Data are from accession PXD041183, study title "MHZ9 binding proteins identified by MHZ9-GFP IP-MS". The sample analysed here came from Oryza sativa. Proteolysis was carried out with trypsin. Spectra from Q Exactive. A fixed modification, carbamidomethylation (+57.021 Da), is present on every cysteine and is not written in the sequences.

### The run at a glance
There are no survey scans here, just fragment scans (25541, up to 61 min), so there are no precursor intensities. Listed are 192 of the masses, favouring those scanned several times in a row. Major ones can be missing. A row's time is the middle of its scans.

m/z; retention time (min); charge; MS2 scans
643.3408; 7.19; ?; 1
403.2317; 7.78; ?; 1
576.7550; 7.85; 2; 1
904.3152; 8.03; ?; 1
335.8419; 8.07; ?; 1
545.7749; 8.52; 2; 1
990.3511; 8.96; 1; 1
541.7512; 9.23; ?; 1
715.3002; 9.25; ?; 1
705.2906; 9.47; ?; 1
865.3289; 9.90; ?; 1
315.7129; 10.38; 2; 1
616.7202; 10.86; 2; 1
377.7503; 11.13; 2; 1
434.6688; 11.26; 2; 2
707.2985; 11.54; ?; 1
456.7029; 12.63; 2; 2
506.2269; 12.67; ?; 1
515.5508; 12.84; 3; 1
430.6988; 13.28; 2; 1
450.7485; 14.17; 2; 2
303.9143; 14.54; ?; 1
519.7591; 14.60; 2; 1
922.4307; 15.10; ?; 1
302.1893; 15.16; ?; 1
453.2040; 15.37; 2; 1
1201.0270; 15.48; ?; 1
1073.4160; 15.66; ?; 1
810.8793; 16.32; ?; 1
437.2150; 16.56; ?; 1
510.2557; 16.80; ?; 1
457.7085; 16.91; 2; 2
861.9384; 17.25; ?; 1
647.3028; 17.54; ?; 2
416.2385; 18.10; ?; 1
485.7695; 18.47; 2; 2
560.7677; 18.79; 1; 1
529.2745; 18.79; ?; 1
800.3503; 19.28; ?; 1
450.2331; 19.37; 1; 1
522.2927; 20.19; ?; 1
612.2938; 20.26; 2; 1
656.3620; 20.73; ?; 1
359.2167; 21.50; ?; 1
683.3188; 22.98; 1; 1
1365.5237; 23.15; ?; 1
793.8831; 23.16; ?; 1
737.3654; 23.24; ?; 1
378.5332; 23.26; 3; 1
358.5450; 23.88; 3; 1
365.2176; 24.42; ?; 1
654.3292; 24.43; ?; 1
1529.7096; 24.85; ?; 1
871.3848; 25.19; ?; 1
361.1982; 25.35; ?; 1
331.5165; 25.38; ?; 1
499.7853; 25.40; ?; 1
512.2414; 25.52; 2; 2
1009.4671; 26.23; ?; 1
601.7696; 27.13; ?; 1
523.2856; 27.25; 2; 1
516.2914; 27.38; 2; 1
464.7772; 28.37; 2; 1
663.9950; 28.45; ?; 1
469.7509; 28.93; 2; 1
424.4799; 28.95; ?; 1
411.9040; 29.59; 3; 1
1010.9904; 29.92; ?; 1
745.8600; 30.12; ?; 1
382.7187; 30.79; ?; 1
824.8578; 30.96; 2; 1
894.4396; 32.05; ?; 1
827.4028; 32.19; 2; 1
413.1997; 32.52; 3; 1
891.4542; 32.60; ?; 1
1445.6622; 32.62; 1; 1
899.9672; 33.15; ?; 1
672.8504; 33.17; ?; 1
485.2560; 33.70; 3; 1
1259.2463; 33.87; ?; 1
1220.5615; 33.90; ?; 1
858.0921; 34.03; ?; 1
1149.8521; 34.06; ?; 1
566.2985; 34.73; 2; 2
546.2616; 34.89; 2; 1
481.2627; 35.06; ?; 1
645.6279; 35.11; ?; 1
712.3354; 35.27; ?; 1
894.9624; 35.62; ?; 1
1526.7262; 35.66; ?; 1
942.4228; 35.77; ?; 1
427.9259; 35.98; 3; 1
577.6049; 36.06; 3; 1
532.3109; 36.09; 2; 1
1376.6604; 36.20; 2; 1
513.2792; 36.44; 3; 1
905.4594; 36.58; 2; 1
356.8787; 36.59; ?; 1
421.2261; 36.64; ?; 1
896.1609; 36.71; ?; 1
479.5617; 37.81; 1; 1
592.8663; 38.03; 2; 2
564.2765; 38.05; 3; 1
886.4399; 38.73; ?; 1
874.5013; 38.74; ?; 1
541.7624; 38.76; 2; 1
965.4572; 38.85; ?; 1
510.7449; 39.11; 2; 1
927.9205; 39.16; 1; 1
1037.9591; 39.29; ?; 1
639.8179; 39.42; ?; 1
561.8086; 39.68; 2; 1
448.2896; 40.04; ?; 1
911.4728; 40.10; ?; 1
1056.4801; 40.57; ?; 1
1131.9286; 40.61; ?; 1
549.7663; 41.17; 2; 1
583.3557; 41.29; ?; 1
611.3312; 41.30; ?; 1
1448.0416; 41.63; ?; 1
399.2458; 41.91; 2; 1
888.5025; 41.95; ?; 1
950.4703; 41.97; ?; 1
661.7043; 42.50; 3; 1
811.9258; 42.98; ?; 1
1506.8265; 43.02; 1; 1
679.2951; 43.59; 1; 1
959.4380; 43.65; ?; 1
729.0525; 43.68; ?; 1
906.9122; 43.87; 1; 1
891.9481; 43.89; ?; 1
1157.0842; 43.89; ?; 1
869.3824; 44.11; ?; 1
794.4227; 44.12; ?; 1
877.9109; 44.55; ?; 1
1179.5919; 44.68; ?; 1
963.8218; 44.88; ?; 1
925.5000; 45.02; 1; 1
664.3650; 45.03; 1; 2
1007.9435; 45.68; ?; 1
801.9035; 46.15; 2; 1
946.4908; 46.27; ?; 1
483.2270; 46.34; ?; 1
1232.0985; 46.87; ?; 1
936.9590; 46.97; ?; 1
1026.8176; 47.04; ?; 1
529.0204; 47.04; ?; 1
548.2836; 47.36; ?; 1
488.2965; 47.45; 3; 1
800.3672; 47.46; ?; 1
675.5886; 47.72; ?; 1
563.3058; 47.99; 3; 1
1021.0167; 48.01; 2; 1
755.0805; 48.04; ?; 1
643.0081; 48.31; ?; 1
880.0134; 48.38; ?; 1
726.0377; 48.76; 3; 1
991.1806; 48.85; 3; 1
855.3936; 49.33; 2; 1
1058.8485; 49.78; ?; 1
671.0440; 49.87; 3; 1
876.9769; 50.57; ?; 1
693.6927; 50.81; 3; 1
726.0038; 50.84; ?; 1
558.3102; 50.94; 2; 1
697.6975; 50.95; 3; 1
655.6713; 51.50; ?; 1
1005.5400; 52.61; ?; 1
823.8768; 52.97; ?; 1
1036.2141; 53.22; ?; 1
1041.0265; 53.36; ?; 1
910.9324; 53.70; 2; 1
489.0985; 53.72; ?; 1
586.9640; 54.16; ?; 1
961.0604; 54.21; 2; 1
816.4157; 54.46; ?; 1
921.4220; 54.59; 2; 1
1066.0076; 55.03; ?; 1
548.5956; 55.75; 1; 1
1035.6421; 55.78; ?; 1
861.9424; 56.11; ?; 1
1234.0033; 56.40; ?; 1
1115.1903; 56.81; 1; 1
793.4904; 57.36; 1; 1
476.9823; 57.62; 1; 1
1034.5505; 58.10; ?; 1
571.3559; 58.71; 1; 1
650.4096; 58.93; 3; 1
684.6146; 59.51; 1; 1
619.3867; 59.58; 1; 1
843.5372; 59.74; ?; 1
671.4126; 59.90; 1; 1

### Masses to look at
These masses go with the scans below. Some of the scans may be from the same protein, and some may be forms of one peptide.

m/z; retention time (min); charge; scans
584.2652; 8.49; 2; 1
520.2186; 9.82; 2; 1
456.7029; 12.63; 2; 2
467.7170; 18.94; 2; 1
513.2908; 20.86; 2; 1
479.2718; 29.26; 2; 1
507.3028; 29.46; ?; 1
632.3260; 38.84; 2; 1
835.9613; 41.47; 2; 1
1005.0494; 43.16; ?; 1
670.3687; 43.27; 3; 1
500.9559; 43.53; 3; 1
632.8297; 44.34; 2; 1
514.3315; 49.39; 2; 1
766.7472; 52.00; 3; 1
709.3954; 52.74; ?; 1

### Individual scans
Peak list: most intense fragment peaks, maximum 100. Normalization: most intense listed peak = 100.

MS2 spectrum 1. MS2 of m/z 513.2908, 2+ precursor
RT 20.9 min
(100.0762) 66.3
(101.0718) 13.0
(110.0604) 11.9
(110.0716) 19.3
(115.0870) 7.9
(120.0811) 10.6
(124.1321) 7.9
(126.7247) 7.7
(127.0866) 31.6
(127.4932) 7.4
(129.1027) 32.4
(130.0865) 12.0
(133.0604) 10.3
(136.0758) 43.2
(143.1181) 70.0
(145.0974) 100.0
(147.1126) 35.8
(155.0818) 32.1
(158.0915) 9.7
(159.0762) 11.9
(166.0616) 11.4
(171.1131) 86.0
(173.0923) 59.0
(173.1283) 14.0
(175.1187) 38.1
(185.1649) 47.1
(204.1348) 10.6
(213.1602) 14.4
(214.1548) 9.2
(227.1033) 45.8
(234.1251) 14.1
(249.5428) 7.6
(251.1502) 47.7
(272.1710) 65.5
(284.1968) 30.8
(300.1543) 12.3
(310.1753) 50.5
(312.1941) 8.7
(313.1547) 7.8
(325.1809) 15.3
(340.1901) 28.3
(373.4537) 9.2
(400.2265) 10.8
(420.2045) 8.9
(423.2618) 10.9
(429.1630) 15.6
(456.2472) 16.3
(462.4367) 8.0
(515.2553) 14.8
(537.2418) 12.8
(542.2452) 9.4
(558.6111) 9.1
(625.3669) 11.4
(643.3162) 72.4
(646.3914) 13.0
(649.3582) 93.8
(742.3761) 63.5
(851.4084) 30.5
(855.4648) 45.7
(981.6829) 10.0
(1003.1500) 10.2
Sequence: AVLVQNEPR [0.99]
Fragment assignments: 171.1131 [b2], 643.3162 [y5], 143.1181 [a2], 272.1710 [y2], 742.3761 [y6], 855.4648 [y7], 175.1187 [y1], 284.1968 [b3], 515.2553 [y4], 101.0718 [imm Q], 625.3669 [b6], 158.0915 [y1-17], 313.1547 [y5-18^2]

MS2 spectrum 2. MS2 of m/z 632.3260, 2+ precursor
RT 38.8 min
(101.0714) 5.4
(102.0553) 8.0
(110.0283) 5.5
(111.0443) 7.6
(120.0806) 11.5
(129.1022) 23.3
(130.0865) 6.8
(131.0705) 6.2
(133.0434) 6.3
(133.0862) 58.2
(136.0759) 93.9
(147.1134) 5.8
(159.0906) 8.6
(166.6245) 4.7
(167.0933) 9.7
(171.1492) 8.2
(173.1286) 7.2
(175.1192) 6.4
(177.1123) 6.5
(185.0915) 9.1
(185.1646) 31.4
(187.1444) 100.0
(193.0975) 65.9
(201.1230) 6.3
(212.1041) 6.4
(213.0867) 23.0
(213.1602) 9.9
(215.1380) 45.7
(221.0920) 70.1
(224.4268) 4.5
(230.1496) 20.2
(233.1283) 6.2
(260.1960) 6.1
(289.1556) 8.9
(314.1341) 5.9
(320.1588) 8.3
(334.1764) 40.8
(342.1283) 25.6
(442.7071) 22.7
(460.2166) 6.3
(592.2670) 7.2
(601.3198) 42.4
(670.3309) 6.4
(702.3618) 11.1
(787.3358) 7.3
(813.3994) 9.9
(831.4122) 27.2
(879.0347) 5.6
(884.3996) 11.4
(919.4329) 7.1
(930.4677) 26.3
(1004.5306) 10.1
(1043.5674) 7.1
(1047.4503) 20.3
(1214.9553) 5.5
Sequence: GYLVETPDELK [0.99]
Fragment assignments: 136.0759 [imm Y], 221.0920 [b2], 193.0975 [a2], 601.3198 [y5], 334.1764 [b3], 185.1646 [int. LV-28], 831.4122 [y7], 930.4677 [y8], 342.1283 [int. PDE], 129.1022 [y1-18], 213.0867 [int. PD], 702.3618 [y6], 813.3994 [y7-18], 213.1602 [int. LV], 185.0915 [int. PD-28], 102.0553 [imm E], 1043.5674 [y9], 130.0865 [y1-17], 260.1960 [y2], 314.1341 [int. TPD], 147.1134 [y1]

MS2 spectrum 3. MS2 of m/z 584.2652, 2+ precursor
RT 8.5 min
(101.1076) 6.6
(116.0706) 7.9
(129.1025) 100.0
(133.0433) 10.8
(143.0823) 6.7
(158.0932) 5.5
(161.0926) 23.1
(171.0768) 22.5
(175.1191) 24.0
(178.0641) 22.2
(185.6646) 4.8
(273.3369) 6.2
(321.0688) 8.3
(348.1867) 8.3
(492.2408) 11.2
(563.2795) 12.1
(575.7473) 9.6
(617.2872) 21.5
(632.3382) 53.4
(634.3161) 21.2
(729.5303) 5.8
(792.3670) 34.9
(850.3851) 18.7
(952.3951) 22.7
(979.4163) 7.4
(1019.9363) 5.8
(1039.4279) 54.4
Sequence: KSCCPSTTAR [0.99]
Fragment assignments: 1039.4279 [y9], 632.3382 [y6], 792.3670 [y7], 175.1191 [y1], 952.3951 [y8], 133.0433 [imm C(cam)], 575.7473 [parent-17^2], 101.1076 [a1], 158.0932 [y1-17]

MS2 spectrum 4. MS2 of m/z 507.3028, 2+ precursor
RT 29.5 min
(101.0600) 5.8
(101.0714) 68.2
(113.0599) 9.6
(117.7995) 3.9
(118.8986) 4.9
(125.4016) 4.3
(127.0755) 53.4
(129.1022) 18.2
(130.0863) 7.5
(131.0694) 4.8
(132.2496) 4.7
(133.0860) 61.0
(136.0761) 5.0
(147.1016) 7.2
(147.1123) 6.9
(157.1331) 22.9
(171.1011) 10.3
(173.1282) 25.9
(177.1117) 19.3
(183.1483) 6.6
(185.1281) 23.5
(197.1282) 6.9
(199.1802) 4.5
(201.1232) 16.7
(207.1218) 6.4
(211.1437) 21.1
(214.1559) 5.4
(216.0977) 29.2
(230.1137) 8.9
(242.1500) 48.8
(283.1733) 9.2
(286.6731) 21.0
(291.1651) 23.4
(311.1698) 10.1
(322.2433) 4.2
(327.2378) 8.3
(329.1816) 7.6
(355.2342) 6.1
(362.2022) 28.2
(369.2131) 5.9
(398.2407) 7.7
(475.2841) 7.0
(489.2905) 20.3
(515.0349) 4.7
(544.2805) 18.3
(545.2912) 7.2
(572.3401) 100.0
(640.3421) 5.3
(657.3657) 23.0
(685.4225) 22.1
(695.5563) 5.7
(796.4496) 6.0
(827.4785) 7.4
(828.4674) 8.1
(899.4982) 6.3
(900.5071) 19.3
Sequence: ISQLPLASGK [0.99]
Fragment assignments: 572.3401 [y6], 101.0714 [imm Q], 216.0977 [int. ASG], 362.2022 [y4], 173.1282 [a2], 291.1651 [y3], 685.4225 [y7], 286.6731 [y6^2], 900.5071 [y9], 129.1022 [y1-18], 201.1232 [b2], 311.1698 [b3-18], 398.2407 [y8-18^2], 329.1816 [b3], 130.0863 [y1-17], 475.2841 [y5], 147.1123 [y1], 796.4496 [y8-17], 369.2131 [int. PLAS]

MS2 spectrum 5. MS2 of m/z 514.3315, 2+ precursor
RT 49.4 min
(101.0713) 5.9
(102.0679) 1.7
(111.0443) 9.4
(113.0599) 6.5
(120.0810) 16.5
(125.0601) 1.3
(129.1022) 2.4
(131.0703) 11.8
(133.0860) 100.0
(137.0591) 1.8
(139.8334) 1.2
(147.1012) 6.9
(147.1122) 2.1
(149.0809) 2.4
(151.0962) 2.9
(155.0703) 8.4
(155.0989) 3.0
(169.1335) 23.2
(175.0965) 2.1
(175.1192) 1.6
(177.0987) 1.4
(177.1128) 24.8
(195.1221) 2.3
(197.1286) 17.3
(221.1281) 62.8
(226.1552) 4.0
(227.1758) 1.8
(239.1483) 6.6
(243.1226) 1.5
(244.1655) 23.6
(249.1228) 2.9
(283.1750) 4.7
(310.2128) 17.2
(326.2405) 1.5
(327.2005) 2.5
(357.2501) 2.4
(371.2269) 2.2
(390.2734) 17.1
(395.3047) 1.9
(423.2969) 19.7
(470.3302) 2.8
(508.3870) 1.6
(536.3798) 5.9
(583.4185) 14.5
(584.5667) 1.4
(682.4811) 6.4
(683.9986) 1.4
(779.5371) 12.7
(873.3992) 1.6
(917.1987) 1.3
Sequence: TFPVILLPK [0.99]
Fragment assignments: 221.1281 [a2], 244.1655 [y2], 423.2969 [int. PVIL], 310.2128 [int. PVI], 390.2734 [y7^2], 120.0810 [imm F], 583.4185 [y5], 779.5371 [y7], 682.4811 [y6], 536.3798 [int. PVILL], 226.1552 [y2-18], 249.1228 [b2], 470.3302 [y4], 357.2501 [y3], 129.1022 [y1-18], 147.1122 [y1], 326.2405 [int. VIL]

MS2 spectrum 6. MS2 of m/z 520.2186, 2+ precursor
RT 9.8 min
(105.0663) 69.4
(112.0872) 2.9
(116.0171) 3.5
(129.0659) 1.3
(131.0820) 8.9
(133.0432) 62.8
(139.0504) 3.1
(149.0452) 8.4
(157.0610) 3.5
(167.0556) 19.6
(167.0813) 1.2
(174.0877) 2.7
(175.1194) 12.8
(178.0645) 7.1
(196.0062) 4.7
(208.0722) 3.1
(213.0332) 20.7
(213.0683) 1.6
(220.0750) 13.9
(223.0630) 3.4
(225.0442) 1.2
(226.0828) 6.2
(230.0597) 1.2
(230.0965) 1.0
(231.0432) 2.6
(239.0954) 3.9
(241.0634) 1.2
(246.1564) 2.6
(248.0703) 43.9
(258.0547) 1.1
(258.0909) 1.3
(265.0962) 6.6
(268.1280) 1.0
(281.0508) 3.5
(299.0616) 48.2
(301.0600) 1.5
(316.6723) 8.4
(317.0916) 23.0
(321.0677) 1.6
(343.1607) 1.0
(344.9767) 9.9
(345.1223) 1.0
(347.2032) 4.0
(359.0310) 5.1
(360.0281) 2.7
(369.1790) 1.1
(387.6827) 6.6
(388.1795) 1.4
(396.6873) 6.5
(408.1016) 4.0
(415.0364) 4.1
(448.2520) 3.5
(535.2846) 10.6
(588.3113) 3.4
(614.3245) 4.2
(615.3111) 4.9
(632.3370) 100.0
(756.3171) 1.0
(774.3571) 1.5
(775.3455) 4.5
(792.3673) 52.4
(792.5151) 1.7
Relative to scan 3, this peptide measures about 128.09 Da lighter. Shared peaks include scan 3's y1, y6 and y7.
Sequence: SCCPSTTAR [0.99]
Fragment assignments: 632.3370 [y6], 133.0432 [imm C(cam)], 792.3673 [y7], 248.0703 [b2], 220.0750 [a2], 175.1194 [y1], 535.2846 [y5], 316.6723 [y6^2], 387.6827 [y7-18^2], 396.6873 [y7^2], 615.3111 [y6-17], 775.3455 [y7-17], 614.3245 [y6-18], 347.2032 [y3], 408.1016 [b3], 448.2520 [y4], 112.0872 [imm R-17], 246.1564 [y2], 321.0677 [int. CC], 774.3571 [y7-18], 258.0909 [int. CP], 230.0597 [b2-18], 230.0965 [int. CP-28], 345.1223 [int. CPS]

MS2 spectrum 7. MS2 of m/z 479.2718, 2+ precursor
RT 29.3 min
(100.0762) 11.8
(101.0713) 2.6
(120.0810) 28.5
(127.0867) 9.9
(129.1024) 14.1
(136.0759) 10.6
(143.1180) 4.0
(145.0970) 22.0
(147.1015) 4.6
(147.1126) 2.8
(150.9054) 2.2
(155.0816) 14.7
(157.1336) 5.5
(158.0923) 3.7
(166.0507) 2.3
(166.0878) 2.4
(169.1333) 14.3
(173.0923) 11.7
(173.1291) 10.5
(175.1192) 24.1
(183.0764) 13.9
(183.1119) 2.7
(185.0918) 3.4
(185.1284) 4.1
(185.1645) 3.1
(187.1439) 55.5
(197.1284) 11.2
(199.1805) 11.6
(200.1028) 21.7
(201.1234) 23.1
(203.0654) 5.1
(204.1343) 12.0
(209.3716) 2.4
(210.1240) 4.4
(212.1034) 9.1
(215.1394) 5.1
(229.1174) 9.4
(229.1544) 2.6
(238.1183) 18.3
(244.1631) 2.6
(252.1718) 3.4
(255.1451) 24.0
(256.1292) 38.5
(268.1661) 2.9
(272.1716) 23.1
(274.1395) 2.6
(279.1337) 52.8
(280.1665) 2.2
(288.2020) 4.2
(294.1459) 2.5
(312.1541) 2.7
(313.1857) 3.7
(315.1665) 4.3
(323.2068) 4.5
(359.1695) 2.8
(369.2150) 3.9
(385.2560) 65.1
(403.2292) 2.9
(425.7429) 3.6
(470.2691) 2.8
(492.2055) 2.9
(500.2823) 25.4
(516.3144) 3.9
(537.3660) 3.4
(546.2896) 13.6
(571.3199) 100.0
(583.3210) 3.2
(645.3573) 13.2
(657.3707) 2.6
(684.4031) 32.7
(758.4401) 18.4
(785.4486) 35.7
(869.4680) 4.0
Sequence: ATTIADIPR [0.99]
Fragment assignments: 571.3199 [y5], 385.2560 [y3], 187.1439 [int. TI-28], 256.1292 [b3-18], 785.4486 [y7], 684.4031 [y6], 500.2823 [y4], 175.1192 [y1], 255.1451 [y2-17], 201.1234 [int. DI-28], 272.1716 [y2], 145.0970 [a2], 155.0816 [b2-18], 173.0923 [b2], 197.1284 [int. TI-18], 229.1174 [int. DI], 157.1336 [int. IA-28], 215.1394 [int. TI], 185.1284 [int. IA], 869.4680 [y8-17], 369.2150 [b4-18], 158.0923 [y1-17], 470.2691 [parent-18^2], 274.1395 [b3]

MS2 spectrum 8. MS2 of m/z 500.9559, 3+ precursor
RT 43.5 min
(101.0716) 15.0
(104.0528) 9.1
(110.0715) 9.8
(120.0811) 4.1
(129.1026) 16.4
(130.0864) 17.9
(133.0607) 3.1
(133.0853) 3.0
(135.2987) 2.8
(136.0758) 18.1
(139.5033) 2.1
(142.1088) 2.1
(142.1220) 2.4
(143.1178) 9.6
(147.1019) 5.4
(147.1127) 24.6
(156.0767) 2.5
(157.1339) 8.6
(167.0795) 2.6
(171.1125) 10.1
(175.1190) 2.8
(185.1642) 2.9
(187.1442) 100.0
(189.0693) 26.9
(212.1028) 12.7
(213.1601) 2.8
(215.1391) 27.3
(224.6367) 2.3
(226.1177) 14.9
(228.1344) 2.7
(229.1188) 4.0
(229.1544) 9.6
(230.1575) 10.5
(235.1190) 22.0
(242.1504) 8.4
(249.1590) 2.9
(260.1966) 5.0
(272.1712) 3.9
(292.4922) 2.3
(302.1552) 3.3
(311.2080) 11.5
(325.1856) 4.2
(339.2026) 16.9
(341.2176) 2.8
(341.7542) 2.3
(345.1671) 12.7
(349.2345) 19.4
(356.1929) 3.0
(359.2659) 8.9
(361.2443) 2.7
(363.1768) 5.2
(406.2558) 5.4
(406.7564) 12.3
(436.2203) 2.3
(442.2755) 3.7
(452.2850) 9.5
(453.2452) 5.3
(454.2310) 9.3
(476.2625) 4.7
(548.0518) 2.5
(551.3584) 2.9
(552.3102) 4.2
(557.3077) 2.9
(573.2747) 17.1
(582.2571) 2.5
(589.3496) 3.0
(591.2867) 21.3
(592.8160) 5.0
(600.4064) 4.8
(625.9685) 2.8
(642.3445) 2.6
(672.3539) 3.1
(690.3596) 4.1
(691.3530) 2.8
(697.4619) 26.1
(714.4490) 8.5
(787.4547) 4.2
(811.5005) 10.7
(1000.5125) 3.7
Sequence: HPQIDVPNLQVIK [0.99]
Fragment assignments: 147.1127 [y1], 235.1190 [b2], 591.2867 [b5], 130.0864 [y1-17], 573.2747 [b5-18], 339.2026 [int. PQI], 129.1026 [y1-18], 101.0716 [imm Q], 345.1671 [b3-18], 811.5005 [y7], 110.0715 [imm H], 454.2310 [int. PQID], 359.2659 [y3], 714.4490 [y6], 406.2558 [y7^2], 453.2452 [int. PNLQ], 363.1768 [b3], 260.1966 [y2], 600.4064 [y5], 476.2625 [b4], 552.3102 [int. PNLQV], 325.1856 [int. PNL], 690.3596 [b6], 672.3539 [b6-18], 356.1929 [int. NLQ], 341.2176 [int. LQV]

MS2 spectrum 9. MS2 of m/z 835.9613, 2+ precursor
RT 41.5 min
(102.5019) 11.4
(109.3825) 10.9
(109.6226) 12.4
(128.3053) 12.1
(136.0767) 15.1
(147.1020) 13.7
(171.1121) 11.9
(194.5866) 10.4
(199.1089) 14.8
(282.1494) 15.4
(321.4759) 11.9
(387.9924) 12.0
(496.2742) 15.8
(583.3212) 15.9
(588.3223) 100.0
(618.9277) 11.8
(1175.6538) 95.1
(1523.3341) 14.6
Sequence: TPSPIPPVAVEPPVDR [0.60]
Fragment assignments: 588.3223 [y11^2], 1175.6538 [y11], 583.3212 [y5], 496.2742 [b5], 199.1089 [b2], 171.1121 [a2]

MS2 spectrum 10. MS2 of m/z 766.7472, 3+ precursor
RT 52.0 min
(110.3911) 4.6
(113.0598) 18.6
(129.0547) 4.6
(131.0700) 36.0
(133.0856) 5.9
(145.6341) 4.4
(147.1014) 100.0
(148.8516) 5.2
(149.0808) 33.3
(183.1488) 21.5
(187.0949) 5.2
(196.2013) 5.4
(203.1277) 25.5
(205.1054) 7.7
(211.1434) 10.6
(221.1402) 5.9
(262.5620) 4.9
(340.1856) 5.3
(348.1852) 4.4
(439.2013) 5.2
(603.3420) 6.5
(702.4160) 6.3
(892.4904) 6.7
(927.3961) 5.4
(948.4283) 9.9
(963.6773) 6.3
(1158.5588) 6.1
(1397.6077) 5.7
Sequence: HEHWSSLAPLPLEVVLSAGQK [0.90]
Fragment assignments: 948.4283 [b8], 603.3420 [y6], 702.4160 [y7], 1158.5588 [b10], 439.2013 [b7^2]

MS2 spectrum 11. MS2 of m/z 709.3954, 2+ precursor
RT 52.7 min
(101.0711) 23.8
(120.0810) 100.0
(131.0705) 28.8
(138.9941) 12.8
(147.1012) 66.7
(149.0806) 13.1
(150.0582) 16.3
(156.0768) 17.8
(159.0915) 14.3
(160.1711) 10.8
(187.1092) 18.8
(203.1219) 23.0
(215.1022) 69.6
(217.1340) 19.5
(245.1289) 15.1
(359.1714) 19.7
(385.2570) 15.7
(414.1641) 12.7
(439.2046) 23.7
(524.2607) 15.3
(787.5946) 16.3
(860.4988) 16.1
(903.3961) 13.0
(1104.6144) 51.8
Sequence: DVVPFNFLTPLR [0.90]
Fragment assignments: 120.0810 [imm F], 215.1022 [b2], 1104.6144 [y9], 359.1714 [int. PFN], 217.1340 [int. PF-28], 187.1092 [a2], 860.4988 [y7], 385.2570 [y3], 245.1289 [int. PF]

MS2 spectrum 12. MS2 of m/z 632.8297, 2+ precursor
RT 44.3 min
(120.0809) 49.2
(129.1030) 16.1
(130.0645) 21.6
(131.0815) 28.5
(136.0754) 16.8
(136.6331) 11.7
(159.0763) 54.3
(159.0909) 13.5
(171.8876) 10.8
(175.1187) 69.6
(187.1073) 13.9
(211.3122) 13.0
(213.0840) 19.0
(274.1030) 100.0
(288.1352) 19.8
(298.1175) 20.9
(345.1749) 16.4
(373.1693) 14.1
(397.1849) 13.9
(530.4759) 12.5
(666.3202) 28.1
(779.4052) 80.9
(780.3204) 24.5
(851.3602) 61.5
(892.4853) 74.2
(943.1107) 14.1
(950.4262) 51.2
Sequence: SADVILTQFDR [0.99]
Fragment assignments: 274.1030 [b3], 779.4052 [y6], 892.4853 [y7], 175.1187 [y1], 159.0763 [b2], 120.0809 [imm F], 131.0815 [a2], 666.3202 [y5], 345.1749 [a4], 373.1693 [b4]

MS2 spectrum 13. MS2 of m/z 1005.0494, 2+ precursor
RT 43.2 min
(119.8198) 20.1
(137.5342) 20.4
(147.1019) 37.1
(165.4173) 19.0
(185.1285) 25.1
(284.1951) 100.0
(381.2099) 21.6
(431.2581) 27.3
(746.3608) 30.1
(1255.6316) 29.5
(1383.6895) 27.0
Sequence: IAVITQGADPVVVAEDGQVK [0.90]
Fragment assignments: 284.1951 [b3], 746.3608 [y7], 1255.6316 [y12], 431.2581 [y4], 1383.6895 [y14], 185.1285 [b2]

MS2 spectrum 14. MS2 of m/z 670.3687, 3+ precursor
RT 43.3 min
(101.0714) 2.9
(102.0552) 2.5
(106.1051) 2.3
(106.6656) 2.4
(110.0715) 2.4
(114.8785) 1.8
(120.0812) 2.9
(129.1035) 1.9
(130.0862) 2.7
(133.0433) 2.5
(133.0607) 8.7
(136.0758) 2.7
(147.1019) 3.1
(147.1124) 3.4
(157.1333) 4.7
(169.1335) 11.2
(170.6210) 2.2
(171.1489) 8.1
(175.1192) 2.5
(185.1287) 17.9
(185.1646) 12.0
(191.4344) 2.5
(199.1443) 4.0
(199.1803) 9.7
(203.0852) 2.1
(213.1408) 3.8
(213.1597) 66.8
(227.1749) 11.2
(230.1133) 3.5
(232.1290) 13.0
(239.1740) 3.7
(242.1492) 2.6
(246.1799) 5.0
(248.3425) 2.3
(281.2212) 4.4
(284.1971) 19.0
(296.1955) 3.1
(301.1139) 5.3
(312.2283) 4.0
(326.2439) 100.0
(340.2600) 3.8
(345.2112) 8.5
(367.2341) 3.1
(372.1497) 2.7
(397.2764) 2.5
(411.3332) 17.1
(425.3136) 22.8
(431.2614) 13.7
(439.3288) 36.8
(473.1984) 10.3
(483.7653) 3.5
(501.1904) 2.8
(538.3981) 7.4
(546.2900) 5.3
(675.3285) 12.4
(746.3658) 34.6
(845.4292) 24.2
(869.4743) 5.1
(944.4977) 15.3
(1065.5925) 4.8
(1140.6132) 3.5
Same neutral mass as scan 13, at another charge and at about the same time. Shared peaks include scan 13's b2, b3, y4 and y7.
Sequence: IAVITQGADPVVVAEDGQVK [0.99]
Fragment assignments: 746.3658 [y7], 845.4292 [y8], 284.1971 [b3], 185.1287 [b2], 944.4977 [y9], 431.2614 [y4], 675.3285 [y6], 301.1139 [int. DGQ], 546.2900 [y5], 869.4743 [b9], 246.1799 [y2], 1065.5925 [b11], 157.1333 [a2], 1140.6132 [y11], 147.1124 [y1], 296.1955 [int. PVV], 101.0714 [imm Q], 372.1497 [int. QGAD], 130.0862 [y1-17], 102.0552 [imm E], 397.2764 [b4], 129.1035 [y1-18]

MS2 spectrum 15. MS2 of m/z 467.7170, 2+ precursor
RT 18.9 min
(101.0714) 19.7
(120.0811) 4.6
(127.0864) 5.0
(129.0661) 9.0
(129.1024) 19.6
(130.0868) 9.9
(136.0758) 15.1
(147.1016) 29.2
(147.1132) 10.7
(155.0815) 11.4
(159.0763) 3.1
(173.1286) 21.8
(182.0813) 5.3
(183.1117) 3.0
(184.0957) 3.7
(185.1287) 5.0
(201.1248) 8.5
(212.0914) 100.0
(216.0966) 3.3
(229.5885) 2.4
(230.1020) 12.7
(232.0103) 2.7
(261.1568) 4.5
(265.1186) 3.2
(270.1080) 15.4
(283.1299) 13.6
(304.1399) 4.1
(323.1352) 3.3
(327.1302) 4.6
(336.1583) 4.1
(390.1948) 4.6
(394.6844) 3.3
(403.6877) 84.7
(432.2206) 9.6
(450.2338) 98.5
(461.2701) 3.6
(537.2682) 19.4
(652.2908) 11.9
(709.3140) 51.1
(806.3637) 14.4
Sequence: GAPGDFGGEK [0.99]
Fragment assignments: 403.6877 [y8^2], 709.3140 [y7], 101.0714 [a2], 129.1024 [y1-18], 537.2682 [y5], 270.1080 [int. PGD], 806.3637 [y8], 652.2908 [y6], 147.1132 [y1], 130.0868 [y1-17], 129.0661 [b2], 120.0811 [imm F], 390.1948 [y4], 394.6844 [y8-18^2]

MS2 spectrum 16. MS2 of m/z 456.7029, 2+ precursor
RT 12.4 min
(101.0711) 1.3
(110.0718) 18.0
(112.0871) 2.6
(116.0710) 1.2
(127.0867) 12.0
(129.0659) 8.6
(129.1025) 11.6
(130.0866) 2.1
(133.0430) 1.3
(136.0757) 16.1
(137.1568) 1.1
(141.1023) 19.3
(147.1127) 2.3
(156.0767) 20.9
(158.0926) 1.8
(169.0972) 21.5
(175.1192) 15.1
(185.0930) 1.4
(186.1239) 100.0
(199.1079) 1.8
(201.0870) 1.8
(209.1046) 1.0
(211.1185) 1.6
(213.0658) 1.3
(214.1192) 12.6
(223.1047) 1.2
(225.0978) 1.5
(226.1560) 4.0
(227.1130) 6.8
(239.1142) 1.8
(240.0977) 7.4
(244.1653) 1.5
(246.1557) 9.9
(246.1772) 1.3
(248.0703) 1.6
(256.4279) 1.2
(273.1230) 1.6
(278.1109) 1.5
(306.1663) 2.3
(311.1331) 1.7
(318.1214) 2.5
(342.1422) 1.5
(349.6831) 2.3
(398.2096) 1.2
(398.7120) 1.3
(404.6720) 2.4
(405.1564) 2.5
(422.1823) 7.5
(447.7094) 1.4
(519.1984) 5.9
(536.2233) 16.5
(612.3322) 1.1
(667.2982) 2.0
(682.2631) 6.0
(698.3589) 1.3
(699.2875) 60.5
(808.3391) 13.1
Sequence: NVYNSCR [0.75]
Fragment assignments: 186.1239 [a2], 699.2875 [y5], 536.2233 [y4], 136.0757 [imm Y], 175.1192 [y1], 214.1192 [b2], 422.1823 [y3], 682.2631 [y5-17], 519.1984 [y4-17], 112.0871 [imm R-17], 405.1564 [y3-17], 318.1214 [y2-17], 158.0926 [y1-17], 248.0703 [int. SC], 133.0430 [imm C(cam)]

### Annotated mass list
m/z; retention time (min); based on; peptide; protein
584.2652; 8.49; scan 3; KSCCPSTTAR; Os06g0514100 protein (Q0DBX6)
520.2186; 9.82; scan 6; SCCPSTTAR; Os06g0514100 protein (Q0DBX6)
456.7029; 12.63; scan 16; NVYNSCR (uncertain); Os06g0514100 protein (Q0DBX6), if the peptide is right
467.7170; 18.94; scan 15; GAPGDFGGEK; RPS10-1
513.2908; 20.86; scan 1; AVLVQNEPR; Os01g0505400
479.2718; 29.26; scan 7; ATTIADIPR; Os01g0505400
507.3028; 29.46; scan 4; ISQLPLASGK; Adenosine kinase (Q0DZE5)
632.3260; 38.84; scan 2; GYLVETPDELK; Os01g0505400
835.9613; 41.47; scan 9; TPSPIPPVAVEPPVDR (uncertain); Os01g0928100 protein (A0A0P0VC87), if the peptide is right
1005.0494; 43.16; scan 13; IAVITQGADPVVVAEDGQVK; Adenosine kinase (Q0DZE5)
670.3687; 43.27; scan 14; IAVITQGADPVVVAEDGQVK; Adenosine kinase (Q0DZE5)
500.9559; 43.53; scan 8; HPQIDVPNLQVIK; RPS10-1
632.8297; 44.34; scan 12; SADVILTQFDR; Exocyst subunit Exo70 family protein (Q7XPT8)
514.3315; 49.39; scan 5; TFPVILLPK; Adenosine kinase (Q0DZE5)
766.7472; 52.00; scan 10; HEHWSSLAPLPLEVVLSAGQK; Os01g0928100 protein (A0A0P0VC87)
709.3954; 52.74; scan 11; DVVPFNFLTPLR; Os01g0505400

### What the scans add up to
- Scans 1, 2, 7 and 11: 4 peptides of 2-hydroxyacyl-CoA lyase (Os01g0505400, Q0JMH0). These scans cover residues 140-148, 378-389, 418-426 and 533-543 of its 577 residues.
- Scans 3 and 6: 2 peptides of Os06g0514100 protein (Os06g0514100, Q0DBX6). These scans cover residues 28-37 of its 135 residues. Scan 16 may belong here too.
- Scans 4, 5, 13 and 14: 3 peptides of Adenosine kinase (Os02g0625500, Q0DZE5). These scans cover residues 279-288 and 292-320 of its 376 residues.
- Scans 8 and 15: 2 peptides of Small ribosomal subunit protein eS10z (RPS10-1, P0DKK8). These scans cover residues 32-44 and 136-145 of its 183 residues.